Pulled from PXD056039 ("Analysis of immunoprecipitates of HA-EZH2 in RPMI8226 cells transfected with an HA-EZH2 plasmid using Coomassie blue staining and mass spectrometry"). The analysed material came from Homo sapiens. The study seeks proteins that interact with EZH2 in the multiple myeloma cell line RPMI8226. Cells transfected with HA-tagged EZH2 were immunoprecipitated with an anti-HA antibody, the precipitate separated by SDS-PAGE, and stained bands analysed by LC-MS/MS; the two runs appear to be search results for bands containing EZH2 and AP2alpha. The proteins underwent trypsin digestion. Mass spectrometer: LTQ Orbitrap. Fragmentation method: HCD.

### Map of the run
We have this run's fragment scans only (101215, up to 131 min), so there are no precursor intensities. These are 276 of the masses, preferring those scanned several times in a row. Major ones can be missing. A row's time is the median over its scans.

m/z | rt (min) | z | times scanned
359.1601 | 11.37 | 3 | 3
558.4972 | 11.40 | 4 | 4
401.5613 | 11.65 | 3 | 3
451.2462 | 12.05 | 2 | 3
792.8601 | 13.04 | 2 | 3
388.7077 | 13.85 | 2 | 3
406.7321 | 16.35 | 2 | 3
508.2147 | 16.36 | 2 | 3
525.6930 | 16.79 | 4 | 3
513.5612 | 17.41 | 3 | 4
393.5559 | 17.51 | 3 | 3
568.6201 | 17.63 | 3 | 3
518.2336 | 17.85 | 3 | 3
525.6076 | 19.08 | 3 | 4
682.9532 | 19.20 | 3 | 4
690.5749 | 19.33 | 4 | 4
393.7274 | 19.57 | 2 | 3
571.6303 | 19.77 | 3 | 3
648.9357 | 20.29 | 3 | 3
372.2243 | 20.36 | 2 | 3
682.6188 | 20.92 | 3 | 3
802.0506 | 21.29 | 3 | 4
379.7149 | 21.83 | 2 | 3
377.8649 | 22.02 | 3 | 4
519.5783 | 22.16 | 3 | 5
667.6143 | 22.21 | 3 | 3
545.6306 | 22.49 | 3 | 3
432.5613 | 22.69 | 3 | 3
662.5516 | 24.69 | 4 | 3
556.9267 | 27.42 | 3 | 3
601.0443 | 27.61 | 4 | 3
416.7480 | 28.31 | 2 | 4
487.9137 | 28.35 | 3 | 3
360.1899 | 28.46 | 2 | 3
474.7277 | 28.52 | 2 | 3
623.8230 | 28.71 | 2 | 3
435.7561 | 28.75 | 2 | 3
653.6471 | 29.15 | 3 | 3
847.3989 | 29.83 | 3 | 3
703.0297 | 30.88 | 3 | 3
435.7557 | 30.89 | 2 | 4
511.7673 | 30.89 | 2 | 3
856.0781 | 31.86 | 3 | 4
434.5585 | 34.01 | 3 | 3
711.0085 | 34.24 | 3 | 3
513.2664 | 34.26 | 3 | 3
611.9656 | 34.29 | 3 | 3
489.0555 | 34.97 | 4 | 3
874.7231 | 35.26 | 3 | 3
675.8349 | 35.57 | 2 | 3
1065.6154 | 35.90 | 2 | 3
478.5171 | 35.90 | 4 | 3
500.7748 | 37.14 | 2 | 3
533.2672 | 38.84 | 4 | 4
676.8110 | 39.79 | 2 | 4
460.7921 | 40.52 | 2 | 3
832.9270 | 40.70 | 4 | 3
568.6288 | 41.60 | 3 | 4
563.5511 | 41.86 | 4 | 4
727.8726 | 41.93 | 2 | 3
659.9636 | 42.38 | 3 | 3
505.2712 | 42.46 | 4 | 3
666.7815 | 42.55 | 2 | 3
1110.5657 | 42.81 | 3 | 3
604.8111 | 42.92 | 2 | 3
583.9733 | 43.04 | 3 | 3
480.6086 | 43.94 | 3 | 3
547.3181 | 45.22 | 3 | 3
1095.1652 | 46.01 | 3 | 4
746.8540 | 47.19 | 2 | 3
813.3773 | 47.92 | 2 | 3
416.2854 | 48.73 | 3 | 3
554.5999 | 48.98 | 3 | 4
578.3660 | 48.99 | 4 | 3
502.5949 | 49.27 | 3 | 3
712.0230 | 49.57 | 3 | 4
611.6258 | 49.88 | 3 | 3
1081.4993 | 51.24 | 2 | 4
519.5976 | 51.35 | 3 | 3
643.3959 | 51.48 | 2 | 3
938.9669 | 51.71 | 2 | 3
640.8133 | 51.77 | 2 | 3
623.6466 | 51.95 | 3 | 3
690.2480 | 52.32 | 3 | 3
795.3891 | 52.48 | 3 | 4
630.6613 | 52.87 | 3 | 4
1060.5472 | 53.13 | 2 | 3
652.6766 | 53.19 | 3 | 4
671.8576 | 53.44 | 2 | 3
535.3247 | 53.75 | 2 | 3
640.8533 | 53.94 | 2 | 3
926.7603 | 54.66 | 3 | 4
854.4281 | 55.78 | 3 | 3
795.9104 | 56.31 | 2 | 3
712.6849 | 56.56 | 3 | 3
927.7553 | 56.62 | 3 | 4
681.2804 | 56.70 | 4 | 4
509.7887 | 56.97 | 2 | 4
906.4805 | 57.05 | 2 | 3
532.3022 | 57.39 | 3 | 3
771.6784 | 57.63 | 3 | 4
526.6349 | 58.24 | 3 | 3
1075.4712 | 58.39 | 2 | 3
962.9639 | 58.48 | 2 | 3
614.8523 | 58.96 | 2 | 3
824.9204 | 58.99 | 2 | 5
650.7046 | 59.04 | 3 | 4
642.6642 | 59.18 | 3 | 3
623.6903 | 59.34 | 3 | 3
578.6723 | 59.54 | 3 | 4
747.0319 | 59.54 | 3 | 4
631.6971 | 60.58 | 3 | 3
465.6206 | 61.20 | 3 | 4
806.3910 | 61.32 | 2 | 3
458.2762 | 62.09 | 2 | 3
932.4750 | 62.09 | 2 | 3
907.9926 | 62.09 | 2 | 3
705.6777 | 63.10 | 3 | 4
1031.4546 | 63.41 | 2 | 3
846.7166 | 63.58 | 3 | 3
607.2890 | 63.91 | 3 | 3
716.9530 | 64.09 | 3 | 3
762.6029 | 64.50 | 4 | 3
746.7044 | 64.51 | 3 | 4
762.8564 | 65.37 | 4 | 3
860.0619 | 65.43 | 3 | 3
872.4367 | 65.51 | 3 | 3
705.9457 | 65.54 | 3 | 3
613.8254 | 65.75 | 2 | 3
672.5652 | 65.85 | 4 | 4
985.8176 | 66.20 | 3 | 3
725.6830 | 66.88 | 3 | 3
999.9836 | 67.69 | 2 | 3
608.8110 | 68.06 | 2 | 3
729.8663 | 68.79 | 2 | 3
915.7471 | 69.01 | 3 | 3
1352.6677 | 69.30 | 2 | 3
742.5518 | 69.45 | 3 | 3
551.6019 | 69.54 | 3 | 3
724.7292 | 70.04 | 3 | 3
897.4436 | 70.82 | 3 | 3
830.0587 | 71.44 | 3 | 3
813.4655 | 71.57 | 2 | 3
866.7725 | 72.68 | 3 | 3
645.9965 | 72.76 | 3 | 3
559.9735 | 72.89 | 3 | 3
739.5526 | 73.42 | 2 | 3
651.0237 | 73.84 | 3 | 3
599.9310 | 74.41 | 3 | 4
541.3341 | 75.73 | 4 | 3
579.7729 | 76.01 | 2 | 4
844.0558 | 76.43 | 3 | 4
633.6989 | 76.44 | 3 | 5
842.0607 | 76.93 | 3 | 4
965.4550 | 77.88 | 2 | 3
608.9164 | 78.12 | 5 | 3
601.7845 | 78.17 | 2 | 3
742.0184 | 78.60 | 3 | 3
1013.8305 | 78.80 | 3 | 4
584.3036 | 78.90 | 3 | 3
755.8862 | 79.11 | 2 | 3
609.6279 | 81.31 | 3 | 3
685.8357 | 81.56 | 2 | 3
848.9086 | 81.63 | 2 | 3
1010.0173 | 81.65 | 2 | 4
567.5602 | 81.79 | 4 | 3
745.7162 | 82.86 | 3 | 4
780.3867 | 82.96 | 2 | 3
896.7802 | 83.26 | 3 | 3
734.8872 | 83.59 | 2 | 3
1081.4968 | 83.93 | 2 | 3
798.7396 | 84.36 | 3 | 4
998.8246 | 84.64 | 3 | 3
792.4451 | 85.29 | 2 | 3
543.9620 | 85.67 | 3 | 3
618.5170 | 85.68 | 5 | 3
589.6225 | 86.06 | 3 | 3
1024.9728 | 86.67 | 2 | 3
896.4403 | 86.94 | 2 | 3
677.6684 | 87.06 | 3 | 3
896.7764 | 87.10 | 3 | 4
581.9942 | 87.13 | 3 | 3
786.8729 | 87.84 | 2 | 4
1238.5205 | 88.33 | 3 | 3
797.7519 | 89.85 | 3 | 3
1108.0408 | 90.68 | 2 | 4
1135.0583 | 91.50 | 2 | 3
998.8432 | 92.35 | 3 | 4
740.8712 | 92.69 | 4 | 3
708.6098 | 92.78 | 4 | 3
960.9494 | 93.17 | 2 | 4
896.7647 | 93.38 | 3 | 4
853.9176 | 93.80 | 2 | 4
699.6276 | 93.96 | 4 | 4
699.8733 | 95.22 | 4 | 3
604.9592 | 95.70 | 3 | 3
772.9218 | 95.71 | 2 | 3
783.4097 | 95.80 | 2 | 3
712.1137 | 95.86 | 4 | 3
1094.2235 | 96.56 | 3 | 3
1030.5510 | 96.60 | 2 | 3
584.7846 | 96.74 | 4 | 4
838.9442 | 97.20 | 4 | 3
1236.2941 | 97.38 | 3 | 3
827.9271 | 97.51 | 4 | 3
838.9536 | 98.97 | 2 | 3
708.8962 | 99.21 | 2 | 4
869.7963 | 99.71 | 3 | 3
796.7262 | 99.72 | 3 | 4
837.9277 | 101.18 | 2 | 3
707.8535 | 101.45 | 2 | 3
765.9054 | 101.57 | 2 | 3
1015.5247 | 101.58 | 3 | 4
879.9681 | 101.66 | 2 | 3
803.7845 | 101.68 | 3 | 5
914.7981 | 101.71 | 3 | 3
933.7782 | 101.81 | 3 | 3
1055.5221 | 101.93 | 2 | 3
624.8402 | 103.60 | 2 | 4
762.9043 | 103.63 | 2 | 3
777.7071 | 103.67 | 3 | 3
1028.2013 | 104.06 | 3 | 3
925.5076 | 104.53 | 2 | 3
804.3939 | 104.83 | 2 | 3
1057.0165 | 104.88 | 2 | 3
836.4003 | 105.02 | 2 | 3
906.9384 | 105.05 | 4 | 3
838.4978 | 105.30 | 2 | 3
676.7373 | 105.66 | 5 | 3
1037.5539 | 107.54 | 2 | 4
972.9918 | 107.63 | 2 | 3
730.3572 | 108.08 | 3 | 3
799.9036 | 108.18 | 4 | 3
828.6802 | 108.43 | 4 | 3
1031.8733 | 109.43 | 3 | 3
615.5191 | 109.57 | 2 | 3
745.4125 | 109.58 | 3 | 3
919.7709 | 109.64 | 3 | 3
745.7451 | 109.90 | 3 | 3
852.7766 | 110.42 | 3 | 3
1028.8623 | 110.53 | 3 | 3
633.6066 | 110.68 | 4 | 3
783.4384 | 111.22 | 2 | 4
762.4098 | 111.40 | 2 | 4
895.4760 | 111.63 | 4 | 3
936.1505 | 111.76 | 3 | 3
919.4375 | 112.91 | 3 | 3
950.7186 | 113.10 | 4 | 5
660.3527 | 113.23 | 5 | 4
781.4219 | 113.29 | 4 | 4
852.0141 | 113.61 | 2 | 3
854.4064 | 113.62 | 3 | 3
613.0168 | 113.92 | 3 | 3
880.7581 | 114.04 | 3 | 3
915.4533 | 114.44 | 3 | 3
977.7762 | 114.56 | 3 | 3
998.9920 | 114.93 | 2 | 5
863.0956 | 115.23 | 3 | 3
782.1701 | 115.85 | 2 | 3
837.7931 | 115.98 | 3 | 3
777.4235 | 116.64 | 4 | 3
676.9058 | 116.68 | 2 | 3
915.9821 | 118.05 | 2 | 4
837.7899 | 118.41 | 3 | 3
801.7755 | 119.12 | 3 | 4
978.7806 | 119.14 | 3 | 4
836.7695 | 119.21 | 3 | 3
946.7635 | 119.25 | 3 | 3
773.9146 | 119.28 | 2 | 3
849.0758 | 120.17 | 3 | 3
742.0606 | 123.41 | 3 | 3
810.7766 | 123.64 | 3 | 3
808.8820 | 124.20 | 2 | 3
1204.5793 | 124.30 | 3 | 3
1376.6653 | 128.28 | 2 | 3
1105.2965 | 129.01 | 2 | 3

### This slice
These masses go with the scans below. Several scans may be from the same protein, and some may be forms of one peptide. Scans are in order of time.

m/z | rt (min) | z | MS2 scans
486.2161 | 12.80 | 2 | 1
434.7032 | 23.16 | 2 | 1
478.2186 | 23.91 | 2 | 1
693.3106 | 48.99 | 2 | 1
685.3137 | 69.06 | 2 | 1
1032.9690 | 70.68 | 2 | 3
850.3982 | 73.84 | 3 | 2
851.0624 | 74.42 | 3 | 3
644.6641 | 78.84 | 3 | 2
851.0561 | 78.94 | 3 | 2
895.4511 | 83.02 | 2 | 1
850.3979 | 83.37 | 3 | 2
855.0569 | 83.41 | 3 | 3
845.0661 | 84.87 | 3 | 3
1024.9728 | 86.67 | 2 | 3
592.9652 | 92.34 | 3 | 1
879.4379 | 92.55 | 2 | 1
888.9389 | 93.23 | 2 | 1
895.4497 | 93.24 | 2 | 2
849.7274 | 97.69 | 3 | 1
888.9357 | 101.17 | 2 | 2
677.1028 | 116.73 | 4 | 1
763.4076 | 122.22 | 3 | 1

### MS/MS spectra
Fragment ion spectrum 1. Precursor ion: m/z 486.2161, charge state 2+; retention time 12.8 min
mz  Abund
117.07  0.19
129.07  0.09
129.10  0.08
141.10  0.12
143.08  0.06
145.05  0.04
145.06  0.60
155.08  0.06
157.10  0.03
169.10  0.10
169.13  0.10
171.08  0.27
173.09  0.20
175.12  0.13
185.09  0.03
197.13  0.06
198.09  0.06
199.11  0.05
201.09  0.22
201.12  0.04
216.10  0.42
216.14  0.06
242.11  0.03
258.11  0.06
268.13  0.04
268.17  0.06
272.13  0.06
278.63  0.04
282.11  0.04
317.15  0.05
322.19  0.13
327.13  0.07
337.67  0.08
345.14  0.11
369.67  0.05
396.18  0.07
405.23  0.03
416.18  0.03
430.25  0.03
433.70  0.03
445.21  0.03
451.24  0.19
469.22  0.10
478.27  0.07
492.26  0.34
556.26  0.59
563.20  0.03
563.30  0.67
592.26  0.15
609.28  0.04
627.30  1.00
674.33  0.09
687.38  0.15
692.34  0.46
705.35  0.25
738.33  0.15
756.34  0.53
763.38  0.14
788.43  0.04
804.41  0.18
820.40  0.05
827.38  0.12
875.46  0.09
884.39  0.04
Call: SGAEASM(+15.99)FR (prob. 99%)
Annotation: 175.12 [y1], 322.19 [y2], 469.22 [y3], 556.26 [y4], 278.63 [y4++], 627.30 [y5], 756.34 [y6], 827.38 [y7], 884.39 [y8], 145.06 [b2], 216.10 [b3], 345.14 [b4], 416.18 [b5], 405.23 [y3-CH4SO], 492.26 [y4-CH4SO], 563.30 [y5-CH4SO], 609.28 [y5-H2O], 692.34 [y6-CH4SO], 738.33 [y6-H2O], 369.67 [y6-H2O++], 763.38 [y7-CH4SO], 820.40 [y8-CH4SO], 433.70 [y8-H2O++], 198.09 [b3-H2O], 327.13 [b4-H2O], 117.07 [a2], 317.15 [a4], 129.07 [int GA], 173.09 [int AE-CO], 201.09 [int AE], 258.11 [int GAE], 272.13 [int AEA]

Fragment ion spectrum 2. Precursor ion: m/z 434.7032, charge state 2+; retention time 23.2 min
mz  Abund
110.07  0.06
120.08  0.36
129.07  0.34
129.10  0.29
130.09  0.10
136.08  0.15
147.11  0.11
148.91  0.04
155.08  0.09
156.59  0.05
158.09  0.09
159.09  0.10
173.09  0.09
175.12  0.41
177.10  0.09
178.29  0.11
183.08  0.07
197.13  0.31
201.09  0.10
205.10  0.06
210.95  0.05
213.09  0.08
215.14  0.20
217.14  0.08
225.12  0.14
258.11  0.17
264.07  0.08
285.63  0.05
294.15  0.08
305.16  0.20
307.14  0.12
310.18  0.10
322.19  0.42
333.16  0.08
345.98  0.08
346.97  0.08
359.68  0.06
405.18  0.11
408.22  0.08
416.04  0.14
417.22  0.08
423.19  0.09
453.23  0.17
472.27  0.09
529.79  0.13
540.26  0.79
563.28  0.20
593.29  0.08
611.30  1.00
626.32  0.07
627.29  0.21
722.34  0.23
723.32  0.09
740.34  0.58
Against scan 1, this peptide measures about 103.03 Da lighter. The peaks in common include scan 1's y1 and y2. Shifted by that mass: scan 1's y4 to 453.23 (y3 here).
Call: GAEASMFR (prob. 99%)
Annotation: 175.12 [y1], 322.19 [y2], 453.23 [y3], 540.26 [y4], 611.30 [y5], 740.34 [y6], 129.07 [b2], 258.11 [b3], 158.09 [y1-NH3], 305.16 [y2-NH3], 593.29 [y5-H2O], 722.34 [y6-H2O], 173.09 [int AE-CO], 183.08 [int AE-H2O], 201.09 [int AE], 120.08 [F immonium]

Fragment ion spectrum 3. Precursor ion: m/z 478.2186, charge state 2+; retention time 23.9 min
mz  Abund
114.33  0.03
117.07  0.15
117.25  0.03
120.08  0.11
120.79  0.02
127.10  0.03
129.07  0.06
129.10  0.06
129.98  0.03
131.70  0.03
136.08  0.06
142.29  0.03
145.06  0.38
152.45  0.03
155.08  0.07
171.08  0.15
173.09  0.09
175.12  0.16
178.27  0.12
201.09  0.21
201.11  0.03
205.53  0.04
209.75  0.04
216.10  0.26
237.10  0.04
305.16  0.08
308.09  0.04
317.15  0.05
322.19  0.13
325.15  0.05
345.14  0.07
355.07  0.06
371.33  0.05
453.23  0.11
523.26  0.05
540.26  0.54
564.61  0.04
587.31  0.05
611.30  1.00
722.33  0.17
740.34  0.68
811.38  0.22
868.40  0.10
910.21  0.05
Against scan 1, this peptide measures about 16.00 Da lighter. Recurring here: scan 1's b2, b3, b4, y1 and y2. Shifted by that mass: that scan's y3 to 453.23, y4 to 540.26, y5 to 611.30, y6 to 740.34, y7 to 811.38.
Call: SGAEASMFR (prob. 99%)
Annotation: 175.12 [y1], 322.19 [y2], 453.23 [y3], 540.26 [y4], 611.30 [y5], 740.34 [y6], 811.38 [y7], 868.40 [y8], 145.06 [b2], 216.10 [b3], 345.14 [b4], 305.16 [y2-NH3], 722.33 [y6-H2O], 117.07 [a2], 317.15 [a4], 129.07 [int GA], 173.09 [int AE-CO], 201.09 [int AE], 120.08 [F immonium]

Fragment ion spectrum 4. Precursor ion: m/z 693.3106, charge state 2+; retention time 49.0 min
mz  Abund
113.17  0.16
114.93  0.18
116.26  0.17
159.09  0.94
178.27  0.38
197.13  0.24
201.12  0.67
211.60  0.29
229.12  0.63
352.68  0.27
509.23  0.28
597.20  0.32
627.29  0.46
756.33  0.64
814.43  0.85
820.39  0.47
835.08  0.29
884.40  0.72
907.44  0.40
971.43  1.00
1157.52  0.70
Compared with scan 1, this peptide measures about 414.19 Da heavier. The peaks in common include that scan's y5, y6 and y8.
Call: VEWSGAEASM(+15.99)FR (prob. 90%)
Annotation: 627.29 [y5], 756.33 [y6], 884.40 [y8], 971.43 [y9], 1157.52 [y10], 229.12 [b2], 820.39 [y8-CH4SO], 201.12 [a2], 159.09 [W immonium]

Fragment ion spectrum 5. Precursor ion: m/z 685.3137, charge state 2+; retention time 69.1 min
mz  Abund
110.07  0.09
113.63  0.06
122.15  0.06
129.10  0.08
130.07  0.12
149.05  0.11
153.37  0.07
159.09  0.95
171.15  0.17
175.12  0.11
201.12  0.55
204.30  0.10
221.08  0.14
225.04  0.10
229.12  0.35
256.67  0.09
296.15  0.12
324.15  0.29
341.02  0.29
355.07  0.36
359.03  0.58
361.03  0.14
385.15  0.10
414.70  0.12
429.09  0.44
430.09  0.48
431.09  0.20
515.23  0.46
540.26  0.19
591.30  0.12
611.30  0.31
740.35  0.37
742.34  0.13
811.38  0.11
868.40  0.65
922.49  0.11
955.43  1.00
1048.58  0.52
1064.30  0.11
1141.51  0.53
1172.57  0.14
Compared with scan 4, this peptide measures about 15.99 Da lighter. Recurring here: scan 4's b2. Moved by the same mass: that scan's y5 to 611.30, y6 to 740.35, y8 to 868.40, y9 to 955.43, y10 to 1141.51.
Call: VEWSGAEASMFR (prob. 99%)
Annotation: 175.12 [y1], 540.26 [y4], 611.30 [y5], 740.35 [y6], 811.38 [y7], 868.40 [y8], 955.43 [y9], 1141.51 [y10], 229.12 [b2], 201.12 [a2], 159.09 [W immonium]

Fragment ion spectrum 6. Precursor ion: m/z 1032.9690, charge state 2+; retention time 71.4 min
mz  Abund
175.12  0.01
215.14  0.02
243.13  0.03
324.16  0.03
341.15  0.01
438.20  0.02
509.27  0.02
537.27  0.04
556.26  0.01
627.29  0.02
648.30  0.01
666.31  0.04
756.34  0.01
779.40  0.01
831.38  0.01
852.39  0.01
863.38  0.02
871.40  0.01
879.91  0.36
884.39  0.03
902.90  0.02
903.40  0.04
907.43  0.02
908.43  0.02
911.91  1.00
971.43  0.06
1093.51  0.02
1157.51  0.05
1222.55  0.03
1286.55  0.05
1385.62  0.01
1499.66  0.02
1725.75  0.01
Compared with scan 4, this peptide measures about 679.32 Da heavier. Shared peaks include scan 4's y5, y6, y8, y9 and y10. Shifted by that mass: that scan's b2 to 908.43 (b8 here).
Call: IEPPENVEWSGAEASM(+15.99)FR (prob. 99%)
Annotation: 175.12 [y1], 556.26 [y4], 627.29 [y5], 756.34 [y6], 884.39 [y8], 971.43 [y9], 1157.51 [y10], 1286.55 [y11], 1385.62 [y12], 1499.66 [y13], 1725.75 [y15], 863.38 [y15++], 911.91 [y16++], 243.13 [b2], 779.40 [b7], 908.43 [b8], 907.43 [y9-CH4SO], 1093.51 [y10-CH4SO], 1222.55 [y11-CH4SO], 831.38 [y15-CH4SO++], 879.91 [y16-CH4SO++], 902.90 [y16-H2O++], 903.40 [y16-NH3++], 215.14 [a2], 324.16 [int EPP], 341.15 [int PEN], 438.20 [int PPEN], 537.27 [int PPENV], 666.31 [int PPENVE]

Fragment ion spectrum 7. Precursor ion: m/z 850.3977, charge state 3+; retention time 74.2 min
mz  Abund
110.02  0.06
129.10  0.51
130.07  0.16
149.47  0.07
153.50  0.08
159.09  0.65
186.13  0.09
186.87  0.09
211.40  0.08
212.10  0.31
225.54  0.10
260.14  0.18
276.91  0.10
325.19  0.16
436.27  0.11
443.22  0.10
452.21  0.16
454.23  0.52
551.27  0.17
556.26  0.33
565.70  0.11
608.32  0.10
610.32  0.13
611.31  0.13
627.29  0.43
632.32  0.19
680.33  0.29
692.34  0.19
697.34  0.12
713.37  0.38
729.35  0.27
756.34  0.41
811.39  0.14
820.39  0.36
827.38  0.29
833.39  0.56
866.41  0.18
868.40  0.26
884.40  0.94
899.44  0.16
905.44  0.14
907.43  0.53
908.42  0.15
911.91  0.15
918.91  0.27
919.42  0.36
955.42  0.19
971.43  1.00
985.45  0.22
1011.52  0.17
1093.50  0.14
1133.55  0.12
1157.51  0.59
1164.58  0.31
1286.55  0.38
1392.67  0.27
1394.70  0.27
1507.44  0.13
Compared with scan 6, this peptide measures about 484.25 Da heavier. The peaks in common include scan 6's y4, y5, y6, y8, y9, y10 and y11. Moved by the same mass: that scan's b8 to 1392.67 (b12 here).
Call: MKPNIEPPE(+14.02)NVEWSGAEASM(+15.99)FR (prob. 85%)
Annotation: 556.26 [y4], 627.29 [y5], 756.34 [y6], 827.38 [y7], 884.40 [y8], 971.43 [y9], 1157.51 [y10], 1286.55 [y11], 918.91 [y16++], 260.14 [b2], 713.37 [b6], 454.23 [b8++], 1164.58 [b10], 632.32 [b11++], 1392.67 [b12], 833.39 [b14++], 692.34 [y6-CH4SO], 820.39 [y8-CH4SO], 907.43 [y9-CH4SO], 212.10 [int PN], 325.19 [int PNI], 452.21 [int PPE(+14.02)N], 680.33 [int PPE(+14.02)NVE], 159.09 [W immonium], 919.42 [y16++ iso1]

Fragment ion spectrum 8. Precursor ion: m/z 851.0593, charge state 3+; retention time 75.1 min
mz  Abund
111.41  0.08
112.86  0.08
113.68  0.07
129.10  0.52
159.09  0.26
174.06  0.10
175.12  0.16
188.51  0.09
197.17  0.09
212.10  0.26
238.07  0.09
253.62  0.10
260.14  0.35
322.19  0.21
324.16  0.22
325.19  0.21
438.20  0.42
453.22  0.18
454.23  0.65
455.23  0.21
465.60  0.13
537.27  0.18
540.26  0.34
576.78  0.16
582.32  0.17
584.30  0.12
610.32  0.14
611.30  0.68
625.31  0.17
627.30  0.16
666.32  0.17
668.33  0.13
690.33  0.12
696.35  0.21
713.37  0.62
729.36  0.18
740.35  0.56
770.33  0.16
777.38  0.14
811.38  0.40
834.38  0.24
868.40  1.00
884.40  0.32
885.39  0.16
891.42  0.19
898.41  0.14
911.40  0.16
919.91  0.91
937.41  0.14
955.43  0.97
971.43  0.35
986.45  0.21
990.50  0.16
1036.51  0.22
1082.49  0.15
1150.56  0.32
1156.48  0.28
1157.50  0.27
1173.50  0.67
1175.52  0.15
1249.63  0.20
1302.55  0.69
Against scan 5, the neutral mass is about 1181.54 Da heavier. Recurring here: scan 5's y1, y4, y5, y6, y7, y8 and y9.
Call: MKPNIEPPENVEW(+31.99)SGAEASMFR (prob. 90%)
Annotation: 175.12 [y1], 322.19 [y2], 453.22 [y3], 540.26 [y4], 611.30 [y5], 740.35 [y6], 811.38 [y7], 868.40 [y8], 955.43 [y9], 1173.50 [y10], 1302.55 [y11], 919.91 [y16++], 260.14 [b2], 713.37 [b6], 1036.51 [b9], 1150.56 [b10], 1249.63 [b11], 937.41 [y9-H2O], 1156.48 [y10-NH3], 911.40 [y16-NH3++], 696.35 [b6-NH3], 212.10 [int PN], 324.16 [int EPP], 325.19 [int PNI], 438.20 [int PPEN], 454.23 [int PNIE], 537.27 [int PPENV], 666.32 [int PPENVE], 159.09 [W immonium]

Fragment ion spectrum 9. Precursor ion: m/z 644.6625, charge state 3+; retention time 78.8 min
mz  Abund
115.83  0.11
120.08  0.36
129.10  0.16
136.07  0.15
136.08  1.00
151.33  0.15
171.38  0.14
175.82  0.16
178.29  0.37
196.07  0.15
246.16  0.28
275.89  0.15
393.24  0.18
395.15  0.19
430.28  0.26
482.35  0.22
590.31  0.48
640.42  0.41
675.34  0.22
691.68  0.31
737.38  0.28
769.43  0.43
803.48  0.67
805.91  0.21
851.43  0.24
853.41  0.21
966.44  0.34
Call: RVLIGTYYDNFC(+57.02)AIAR (prob. 99%)
Annotation: 246.16 [y2], 430.28 [y4], 590.31 [y5], 737.38 [y6], 851.43 [y7], 966.44 [y8], 482.35 [b4], 640.42 [b6], 803.48 [b7], 120.08 [b2-NH3++], 393.24 [b7-H2O++], 136.08 [Y immonium]

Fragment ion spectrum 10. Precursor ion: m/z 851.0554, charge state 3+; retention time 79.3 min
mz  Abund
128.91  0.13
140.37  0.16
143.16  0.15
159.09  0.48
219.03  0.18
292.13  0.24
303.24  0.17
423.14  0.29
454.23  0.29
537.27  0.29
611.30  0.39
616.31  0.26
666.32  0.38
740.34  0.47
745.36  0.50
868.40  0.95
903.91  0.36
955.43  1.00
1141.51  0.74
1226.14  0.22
Call: M(+31.99)KPNIEPPENVEWSGAEASMFR (prob. 40%)
Annotation: 611.30 [y5], 740.34 [y6], 868.40 [y8], 955.43 [y9], 1141.51 [y10], 903.91 [y16++], 292.13 [b2], 616.31 [b5], 745.36 [b6], 454.23 [int PNIE], 537.27 [int PPENV], 666.32 [int PPENVE], 159.09 [W immonium]

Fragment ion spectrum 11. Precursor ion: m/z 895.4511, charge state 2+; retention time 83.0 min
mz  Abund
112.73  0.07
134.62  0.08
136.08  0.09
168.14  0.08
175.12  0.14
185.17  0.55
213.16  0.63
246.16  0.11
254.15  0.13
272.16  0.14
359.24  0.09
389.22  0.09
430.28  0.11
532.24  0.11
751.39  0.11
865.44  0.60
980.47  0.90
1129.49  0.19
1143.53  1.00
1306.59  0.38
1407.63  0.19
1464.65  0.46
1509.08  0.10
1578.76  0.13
Call: VLIGTYYDNFC(+71.04)AIAR (prob. 70%)
Annotation: 175.12 [y1], 246.16 [y2], 359.24 [y3], 430.28 [y4], 751.39 [y6], 865.44 [y7], 980.47 [y8], 1143.53 [y9], 1306.59 [y10], 1407.63 [y11], 1464.65 [y12], 213.16 [b2], 185.17 [a2], 254.15 [int IGT-H2O], 272.16 [int IGT], 136.08 [Y immonium]

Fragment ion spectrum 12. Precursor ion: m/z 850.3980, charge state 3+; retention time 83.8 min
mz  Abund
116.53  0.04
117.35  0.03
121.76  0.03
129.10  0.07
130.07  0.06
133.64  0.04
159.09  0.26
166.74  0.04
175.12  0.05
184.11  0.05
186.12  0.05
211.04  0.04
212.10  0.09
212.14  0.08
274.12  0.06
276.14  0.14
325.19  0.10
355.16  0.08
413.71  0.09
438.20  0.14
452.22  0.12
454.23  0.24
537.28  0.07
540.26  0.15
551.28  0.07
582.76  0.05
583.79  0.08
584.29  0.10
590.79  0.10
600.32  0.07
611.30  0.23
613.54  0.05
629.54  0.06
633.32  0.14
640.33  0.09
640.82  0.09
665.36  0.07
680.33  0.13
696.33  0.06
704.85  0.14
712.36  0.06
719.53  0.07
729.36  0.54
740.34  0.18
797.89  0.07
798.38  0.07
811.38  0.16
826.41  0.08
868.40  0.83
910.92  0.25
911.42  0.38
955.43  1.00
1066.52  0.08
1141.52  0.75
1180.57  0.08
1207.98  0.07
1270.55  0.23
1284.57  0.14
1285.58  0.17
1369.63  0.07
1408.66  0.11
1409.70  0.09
Compared with scan 8, this peptide measures about 1.98 Da lighter. The peaks in common include scan 8's y1, y4, y5, y6, y7, y8 and y9.
Call: M(+15.99)KPNIEPPE(+14.02)NVEWSGAEASMFR (prob. 85%)
Annotation: 175.12 [y1], 540.26 [y4], 611.30 [y5], 740.34 [y6], 811.38 [y7], 868.40 [y8], 955.43 [y9], 1141.52 [y10], 1270.55 [y11], 1369.63 [y12], 910.92 [y16++], 276.14 [b2], 600.32 [b5], 729.36 [b6], 826.41 [b7], 413.71 [b7++], 1066.52 [b9], 1180.57 [b10], 590.79 [b10++], 640.33 [b11++], 1408.66 [b12], 704.85 [b12++], 797.89 [b13++], 212.14 [b2-CH4SO], 665.36 [b6-CH4SO], 696.33 [b12-NH3++], 184.11 [int PN-CO], 212.10 [int PN], 274.12 [int WS], 325.19 [int PNI], 355.16 [int PE(+14.02)N], 452.22 [int PPE(+14.02)N], 454.23 [int PNIE], 551.28 [int PNIEP], 680.33 [int PPE(+14.02)NVE], 159.09 [W immonium], 911.42 [y16++ iso1]

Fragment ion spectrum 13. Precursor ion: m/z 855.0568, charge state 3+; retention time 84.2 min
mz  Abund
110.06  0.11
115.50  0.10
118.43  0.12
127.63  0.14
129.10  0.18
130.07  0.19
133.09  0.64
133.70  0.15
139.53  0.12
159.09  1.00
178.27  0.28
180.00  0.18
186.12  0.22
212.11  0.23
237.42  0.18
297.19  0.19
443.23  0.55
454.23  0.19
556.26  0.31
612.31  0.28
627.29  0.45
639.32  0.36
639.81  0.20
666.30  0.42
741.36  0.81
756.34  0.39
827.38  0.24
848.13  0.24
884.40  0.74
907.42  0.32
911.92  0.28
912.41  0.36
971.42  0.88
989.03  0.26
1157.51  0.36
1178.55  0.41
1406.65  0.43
Compared with scan 7, this peptide measures about 13.98 Da heavier. Recurring here: scan 7's y4, y5, y6, y7, y8, y9 and y10. Moved by the same mass, divided by the ion's charge: scan 7's b10 to 1178.55, b11++ to 639.32, b12 to 1406.65.
Call: (+27.99)-MKPNIEPPENVEWSGAEASM(+15.99)FR (prob. 70%)
Annotation: 556.26 [y4], 627.29 [y5], 756.34 [y6], 827.38 [y7], 884.40 [y8], 971.42 [y9], 1157.51 [y10], 911.92 [y16++], 612.31 [b5], 741.36 [b6], 1178.55 [b10], 639.32 [b11++], 1406.65 [b12], 212.11 [int PN], 159.09 [W immonium]

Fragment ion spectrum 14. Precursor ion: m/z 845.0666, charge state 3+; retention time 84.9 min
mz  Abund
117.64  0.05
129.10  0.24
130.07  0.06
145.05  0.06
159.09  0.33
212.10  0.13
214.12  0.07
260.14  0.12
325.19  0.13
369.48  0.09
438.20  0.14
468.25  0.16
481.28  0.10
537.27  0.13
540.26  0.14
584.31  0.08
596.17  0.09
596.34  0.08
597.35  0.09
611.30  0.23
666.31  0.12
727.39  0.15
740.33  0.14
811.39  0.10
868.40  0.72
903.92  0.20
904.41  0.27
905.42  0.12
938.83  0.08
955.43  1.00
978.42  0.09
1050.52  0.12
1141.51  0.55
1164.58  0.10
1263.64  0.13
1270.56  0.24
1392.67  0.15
Against scan 7, this peptide measures about 15.99 Da lighter. The peaks in common include that scan's b2, b10 and b12. Moved by the same mass: that scan's y4 to 540.26, y5 to 611.30, y6 to 740.33, y7 to 811.39, y8 to 868.40.
Call: MKPNIE(+14.02)PPENVEWSGAEASMFR (prob. 85%)
Annotation: 540.26 [y4], 611.30 [y5], 740.33 [y6], 811.39 [y7], 868.40 [y8], 955.43 [y9], 1141.51 [y10], 1270.56 [y11], 903.92 [y16++], 260.14 [b2], 584.31 [b5], 727.39 [b6], 1050.52 [b9], 1164.58 [b10], 1263.64 [b11], 1392.67 [b12], 212.10 [int PN], 214.12 [int NV], 325.19 [int PNI], 438.20 [int PPEN], 468.25 [int PNIE(+14.02)], 666.31 [int PPENVE], 159.09 [W immonium]

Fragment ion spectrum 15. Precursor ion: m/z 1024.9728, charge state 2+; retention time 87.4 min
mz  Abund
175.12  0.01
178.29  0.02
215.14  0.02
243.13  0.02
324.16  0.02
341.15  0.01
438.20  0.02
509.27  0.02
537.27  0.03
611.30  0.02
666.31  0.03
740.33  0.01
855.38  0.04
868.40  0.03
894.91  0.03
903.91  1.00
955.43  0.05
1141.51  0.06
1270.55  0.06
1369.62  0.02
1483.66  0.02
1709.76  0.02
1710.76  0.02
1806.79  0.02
Relative to scan 6, this peptide measures about 15.99 Da lighter. Recurring here: that scan's b2 and y1. Moved by the same mass: scan 6's y5 to 611.30, y8 to 868.40, y9 to 955.43, y10 to 1141.51, y11 to 1270.55.
Call: IEPPENVEWSGAEASMFR (prob. 99%)
Annotation: 175.12 [y1], 611.30 [y5], 868.40 [y8], 955.43 [y9], 1141.51 [y10], 1270.55 [y11], 1369.62 [y12], 1483.66 [y13], 1709.76 [y15], 855.38 [y15++], 1806.79 [y16], 903.91 [y16++], 243.13 [b2], 894.91 [y16-H2O++], 215.14 [a2], 324.16 [int EPP], 341.15 [int PEN], 438.20 [int PPEN], 537.27 [int PPENV], 666.31 [int PPENVE], 1710.76 [y15 iso1]

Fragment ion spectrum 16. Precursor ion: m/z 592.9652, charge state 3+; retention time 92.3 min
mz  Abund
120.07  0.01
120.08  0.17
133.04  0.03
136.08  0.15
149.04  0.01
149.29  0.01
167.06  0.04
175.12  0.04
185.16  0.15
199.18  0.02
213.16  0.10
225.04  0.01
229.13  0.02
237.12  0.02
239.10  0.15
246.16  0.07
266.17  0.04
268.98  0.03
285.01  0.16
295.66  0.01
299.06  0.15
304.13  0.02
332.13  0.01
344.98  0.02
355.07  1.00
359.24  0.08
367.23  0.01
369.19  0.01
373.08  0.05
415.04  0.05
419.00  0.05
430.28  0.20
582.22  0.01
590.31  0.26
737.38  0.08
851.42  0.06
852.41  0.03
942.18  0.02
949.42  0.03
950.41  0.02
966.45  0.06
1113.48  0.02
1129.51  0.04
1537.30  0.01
Call: VLIGTYYDNFC(+57.02)AIAR selected as M+1 (prob. 99%)
Annotation: 175.12 [y1], 246.16 [y2], 359.24 [y3], 430.28 [y4], 590.31 [y5], 295.66 [y5++], 737.38 [y6], 369.19 [y6++], 851.42 [y7], 966.45 [y8], 1129.51 [y9], 213.16 [b2], 229.13 [y2-NH3], 949.42 [y8-NH3], 185.16 [a2], 120.08 [F immonium], 133.04 [C(cam) immonium], 136.08 [Y immonium]

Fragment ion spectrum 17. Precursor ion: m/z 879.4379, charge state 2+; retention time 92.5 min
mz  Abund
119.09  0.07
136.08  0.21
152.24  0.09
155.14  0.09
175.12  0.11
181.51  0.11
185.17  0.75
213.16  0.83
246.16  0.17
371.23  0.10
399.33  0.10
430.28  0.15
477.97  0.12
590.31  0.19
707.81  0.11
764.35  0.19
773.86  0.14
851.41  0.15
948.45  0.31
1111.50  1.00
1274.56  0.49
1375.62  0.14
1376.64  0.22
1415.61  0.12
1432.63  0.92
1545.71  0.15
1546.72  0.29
Compared with scan 9, this peptide measures about 174.10 Da lighter. Shared peaks include scan 9's y2, y4, y5 and y7.
Call: VLIGTYYD(-18.01)NFC(+57.02)AIAR (prob. 90%)
Annotation: 175.12 [y1], 246.16 [y2], 430.28 [y4], 590.31 [y5], 851.41 [y7], 948.45 [y8], 1111.50 [y9], 1274.56 [y10], 1375.62 [y11], 1432.63 [y12], 1545.71 [y13], 213.16 [b2], 1415.61 [y12-NH3], 707.81 [y12-H2O++], 764.35 [y13-H2O++], 185.17 [a2], 136.08 [Y immonium], 1376.64 [y11 iso1]

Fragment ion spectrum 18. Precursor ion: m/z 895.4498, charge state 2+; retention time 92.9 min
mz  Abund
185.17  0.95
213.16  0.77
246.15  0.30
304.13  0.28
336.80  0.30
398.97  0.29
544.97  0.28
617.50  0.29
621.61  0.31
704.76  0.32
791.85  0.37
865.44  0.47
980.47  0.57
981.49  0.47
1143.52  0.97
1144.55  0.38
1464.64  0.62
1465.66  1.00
Call: VLIGTYYDNFC(+71.04)AIAR (prob. 35%)
Annotation: 246.15 [y2], 865.44 [y7], 980.47 [y8], 1143.52 [y9], 1464.64 [y12], 213.16 [b2], 185.17 [a2], 1465.66 [y12 iso1]

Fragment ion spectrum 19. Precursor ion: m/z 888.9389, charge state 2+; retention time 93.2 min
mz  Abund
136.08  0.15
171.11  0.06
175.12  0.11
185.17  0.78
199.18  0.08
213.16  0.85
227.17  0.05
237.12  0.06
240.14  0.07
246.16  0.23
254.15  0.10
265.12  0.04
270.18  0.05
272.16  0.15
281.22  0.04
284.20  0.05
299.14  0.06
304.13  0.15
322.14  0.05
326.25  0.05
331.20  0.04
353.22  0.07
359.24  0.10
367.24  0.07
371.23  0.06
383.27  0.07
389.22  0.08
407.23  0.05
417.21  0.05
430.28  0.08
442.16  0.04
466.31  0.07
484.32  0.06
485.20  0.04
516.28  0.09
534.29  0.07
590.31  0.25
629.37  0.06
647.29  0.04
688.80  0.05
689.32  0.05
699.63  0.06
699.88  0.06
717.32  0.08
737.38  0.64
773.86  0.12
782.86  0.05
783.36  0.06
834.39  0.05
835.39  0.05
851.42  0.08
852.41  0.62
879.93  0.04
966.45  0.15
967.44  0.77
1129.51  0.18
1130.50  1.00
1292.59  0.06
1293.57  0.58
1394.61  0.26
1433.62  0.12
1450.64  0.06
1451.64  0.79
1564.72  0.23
Relative to scan 17, the neutral mass is about 19.00 Da heavier. The peaks in common include that scan's b2, y1, y2, y4 and y5. Moved by the same mass: scan 17's y8 to 967.44, y9 to 1130.50, y10 to 1293.57, y11 to 1394.61, y12 to 1451.64.
Call: VLIGTYYDN(+0.98)FC(+57.02)AIAR (prob. 99%)
Annotation: 175.12 [y1], 246.16 [y2], 359.24 [y3], 430.28 [y4], 590.31 [y5], 737.38 [y6], 852.41 [y7], 967.44 [y8], 1130.50 [y9], 1293.57 [y10], 647.29 [y10++], 1394.61 [y11], 1451.64 [y12], 1564.72 [y13], 782.86 [y13++], 213.16 [b2], 326.25 [b3], 383.27 [b4], 484.32 [b5], 835.39 [y7-NH3], 688.80 [y11-H2O++], 1433.62 [y12-H2O], 717.32 [y12-H2O++], 773.86 [y13-H2O++], 466.31 [b5-H2O], 629.37 [b6-H2O], 185.17 [a2], 879.93 [prec-H2O++], 171.11 [int IG], 199.18 [int LI-CO], 227.17 [int LI], 237.12 [int TY-CO], 254.15 [int IGT-H2O], 265.12 [int TY], 272.16 [int IGT], 284.20 [int LIG], 304.13 [int GTY-H2O], 322.14 [int GTY], 442.16 [int YYD], 485.20 [int GTYY], 136.08 [Y immonium], 783.36 [y13++ iso1]

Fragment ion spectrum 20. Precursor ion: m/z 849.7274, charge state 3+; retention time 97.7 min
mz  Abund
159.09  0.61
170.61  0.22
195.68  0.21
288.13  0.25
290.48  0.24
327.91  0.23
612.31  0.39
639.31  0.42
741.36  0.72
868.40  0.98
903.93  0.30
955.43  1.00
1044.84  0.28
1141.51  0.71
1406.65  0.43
Call: (+27.99)-MKPNIEPPENVEWSGAEASMFR (prob. 35%)
Annotation: 868.40 [y8], 955.43 [y9], 1141.51 [y10], 288.13 [b2], 612.31 [b5], 741.36 [b6], 639.31 [b11++], 1406.65 [b12], 159.09 [W immonium]

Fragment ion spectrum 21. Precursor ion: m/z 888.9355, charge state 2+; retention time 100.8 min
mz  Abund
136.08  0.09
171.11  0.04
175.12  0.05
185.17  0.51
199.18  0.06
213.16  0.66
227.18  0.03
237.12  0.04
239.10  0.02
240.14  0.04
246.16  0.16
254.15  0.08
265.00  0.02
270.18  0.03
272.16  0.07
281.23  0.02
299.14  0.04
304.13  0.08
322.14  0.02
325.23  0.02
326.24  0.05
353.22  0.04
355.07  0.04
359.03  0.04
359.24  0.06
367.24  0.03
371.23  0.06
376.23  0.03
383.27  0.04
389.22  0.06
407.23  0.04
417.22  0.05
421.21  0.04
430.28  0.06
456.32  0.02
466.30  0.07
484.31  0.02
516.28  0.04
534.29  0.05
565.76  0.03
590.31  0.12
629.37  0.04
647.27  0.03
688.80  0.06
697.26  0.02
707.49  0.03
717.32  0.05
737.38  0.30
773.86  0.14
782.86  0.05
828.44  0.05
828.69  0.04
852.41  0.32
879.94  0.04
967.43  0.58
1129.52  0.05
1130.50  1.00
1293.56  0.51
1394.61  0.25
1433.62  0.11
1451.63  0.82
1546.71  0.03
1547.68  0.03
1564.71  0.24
Same precursor as scan 19, but 8 min later. The peaks in common include scan 19's y7, y8, y9, y10, y11, y12, y13 and y13++.
Call: VLIGTYYDN(+0.98)FC(+57.02)AIAR (prob. 99%)
Annotation: 175.12 [y1], 246.16 [y2], 359.24 [y3], 430.28 [y4], 590.31 [y5], 737.38 [y6], 852.41 [y7], 967.43 [y8], 1130.50 [y9], 565.76 [y9++], 1293.56 [y10], 1394.61 [y11], 1451.63 [y12], 1564.71 [y13], 782.86 [y13++], 213.16 [b2], 326.24 [b3], 383.27 [b4], 484.31 [b5], 688.80 [y11-H2O++], 1433.62 [y12-H2O], 717.32 [y12-H2O++], 1546.71 [y13-H2O], 1547.68 [y13-NH3], 773.86 [y13-H2O++], 466.30 [b5-H2O], 629.37 [b6-H2O], 185.17 [a2], 456.32 [a5], 171.11 [int IG], 199.18 [int LI-CO], 227.18 [int LI], 254.15 [int IGT-H2O], 272.16 [int IGT], 304.13 [int GTY-H2O], 322.14 [int GTY], 136.08 [Y immonium]

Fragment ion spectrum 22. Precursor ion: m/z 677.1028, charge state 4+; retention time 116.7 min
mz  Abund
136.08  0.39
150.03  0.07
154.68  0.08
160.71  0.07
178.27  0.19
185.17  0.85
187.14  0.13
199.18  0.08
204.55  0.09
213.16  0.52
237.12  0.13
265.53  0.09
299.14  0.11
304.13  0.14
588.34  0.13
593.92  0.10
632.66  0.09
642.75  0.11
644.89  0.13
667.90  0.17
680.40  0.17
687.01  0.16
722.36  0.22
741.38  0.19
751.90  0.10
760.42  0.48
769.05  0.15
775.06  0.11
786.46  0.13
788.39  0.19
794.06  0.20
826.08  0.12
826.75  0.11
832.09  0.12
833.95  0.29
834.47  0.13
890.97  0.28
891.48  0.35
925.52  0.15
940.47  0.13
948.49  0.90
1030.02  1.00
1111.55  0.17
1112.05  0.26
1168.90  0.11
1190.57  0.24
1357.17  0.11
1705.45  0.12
Call: VLIGTYYDNFC(+57.02)AIARLIGTKTC(+57.02)R (prob. 99%)
Annotation: 722.36 [y6], 588.34 [y10++], 644.89 [y11++], 680.40 [y12++], 760.42 [y13++], 833.95 [y14++], 890.97 [y15++], 948.49 [y16++], 632.66 [y16+++], 1030.02 [y17++], 687.01 [y17+++], 1111.55 [y18++], 741.38 [y18+++], 775.06 [y19+++], 1190.57 [y20++], 794.06 [y20+++], 213.16 [b2], 751.90 [y13-NH3++], 185.17 [a2], 136.08 [Y immonium], 891.48 [y15++ iso1], 1112.05 [y18++ iso1]

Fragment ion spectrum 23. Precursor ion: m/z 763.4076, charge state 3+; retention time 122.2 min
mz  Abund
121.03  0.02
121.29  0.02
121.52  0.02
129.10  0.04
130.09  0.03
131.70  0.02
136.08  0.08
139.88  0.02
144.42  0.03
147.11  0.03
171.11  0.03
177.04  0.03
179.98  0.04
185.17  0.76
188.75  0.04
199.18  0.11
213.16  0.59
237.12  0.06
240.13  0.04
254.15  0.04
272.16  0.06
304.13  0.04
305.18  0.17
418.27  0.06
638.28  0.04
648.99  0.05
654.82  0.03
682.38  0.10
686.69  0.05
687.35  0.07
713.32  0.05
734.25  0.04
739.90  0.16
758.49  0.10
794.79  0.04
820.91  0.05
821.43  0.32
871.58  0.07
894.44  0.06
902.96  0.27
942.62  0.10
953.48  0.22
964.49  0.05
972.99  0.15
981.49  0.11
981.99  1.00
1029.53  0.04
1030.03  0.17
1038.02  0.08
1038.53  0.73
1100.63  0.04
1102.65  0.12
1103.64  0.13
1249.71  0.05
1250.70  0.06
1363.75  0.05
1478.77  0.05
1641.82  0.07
Against scan 22, the neutral mass is about 417.18 Da lighter. The peaks in common include scan 22's b2. Moved by the same mass, divided by the ion's charge: scan 22's y6 to 305.18 (y3 here), y15++ to 682.38 (y12++ here), y16++ to 739.90 (y13++ here), y17++ to 821.43 (y14++ here), y18++ to 902.96 (y15++ here).
Call: VLIGTYYDNFC(+57.02)AIARLIGTK (prob. 99%)
Annotation: 147.11 [y1], 305.18 [y3], 418.27 [y4], 758.49 [y7], 871.58 [y8], 942.62 [y9], 1102.65 [y10], 1249.71 [y11], 1363.75 [y12], 682.38 [y12++], 1478.77 [y13], 739.90 [y13++], 821.43 [y14++], 902.96 [y15++], 953.48 [y16++], 981.99 [y17++], 1038.53 [y18++], 213.16 [b2], 129.10 [y1-H2O], 130.09 [y1-NH3], 894.44 [y15-NH3++], 972.99 [y17-H2O++], 1029.53 [y18-H2O++], 1030.03 [y18-NH3++], 185.17 [a2], 171.11 [int IG], 136.08 [Y immonium]

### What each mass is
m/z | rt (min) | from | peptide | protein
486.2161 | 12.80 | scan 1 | SGAEASM(+15.99)FR | EZH2
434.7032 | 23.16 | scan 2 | GAEASMFR | EZH2
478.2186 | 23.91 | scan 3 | SGAEASMFR | EZH2
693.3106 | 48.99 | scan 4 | VEWSGAEASM(+15.99)FR | EZH2
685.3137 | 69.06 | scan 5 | VEWSGAEASMFR | EZH2
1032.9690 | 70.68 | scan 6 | IEPPENVEWSGAEASM(+15.99)FR | EZH2
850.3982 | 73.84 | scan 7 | MKPNIEPPE(+14.02)NVEWSGAEASM(+15.99)FR | EZH2
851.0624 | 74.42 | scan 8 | MKPNIEPPENVEW(+31.99)SGAEASMFR | EZH2
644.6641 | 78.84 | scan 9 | RVLIGTYYDNFC(+57.02)AIAR | EZH2
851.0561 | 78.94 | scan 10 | M(+31.99)KPNIEPPENVEWSGAEASMFR (only a guess) | EZH2, if the peptide is right
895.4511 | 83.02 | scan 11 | VLIGTYYDNFC(+71.04)AIAR (uncertain) | EZH2, if the peptide is right
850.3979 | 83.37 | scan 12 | M(+15.99)KPNIEPPE(+14.02)NVEWSGAEASMFR | EZH2
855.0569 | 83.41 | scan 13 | (+27.99)-MKPNIEPPENVEWSGAEASM(+15.99)FR (uncertain) | EZH2, if the peptide is right
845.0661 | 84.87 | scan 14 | MKPNIE(+14.02)PPENVEWSGAEASMFR | EZH2
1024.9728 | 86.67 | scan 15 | IEPPENVEWSGAEASMFR | EZH2
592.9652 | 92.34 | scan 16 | VLIGTYYDNFC(+57.02)AIAR selected as M+1 | EZH2
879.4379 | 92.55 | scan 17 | VLIGTYYD(-18.01)NFC(+57.02)AIAR | EZH2
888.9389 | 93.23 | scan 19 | VLIGTYYDN(+0.98)FC(+57.02)AIAR | EZH2
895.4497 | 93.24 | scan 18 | VLIGTYYDNFC(+71.04)AIAR (only a guess) | EZH2, if the peptide is right
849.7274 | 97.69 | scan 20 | (+27.99)-MKPNIEPPENVEWSGAEASMFR (only a guess) | EZH2, if the peptide is right
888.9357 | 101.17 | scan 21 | VLIGTYYDN(+0.98)FC(+57.02)AIAR | EZH2
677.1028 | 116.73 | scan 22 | VLIGTYYDNFC(+57.02)AIARLIGTKTC(+57.02)R | EZH2
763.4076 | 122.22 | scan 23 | VLIGTYYDNFC(+57.02)AIARLIGTK | EZH2

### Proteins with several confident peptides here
- Scans 1, 2, 3, 4, 5, 6, 7, 8, 9, 12, 14, 15, 16, 17, 19, 21, 22 and 23: 9 peptides of Histone-lysine N-methyltransferase EZH2 (EZH2, Q15910). These scans cover residues 420-464 of its 746 residues. Scans 10, 11, 13, 18 and 20 may belong here too.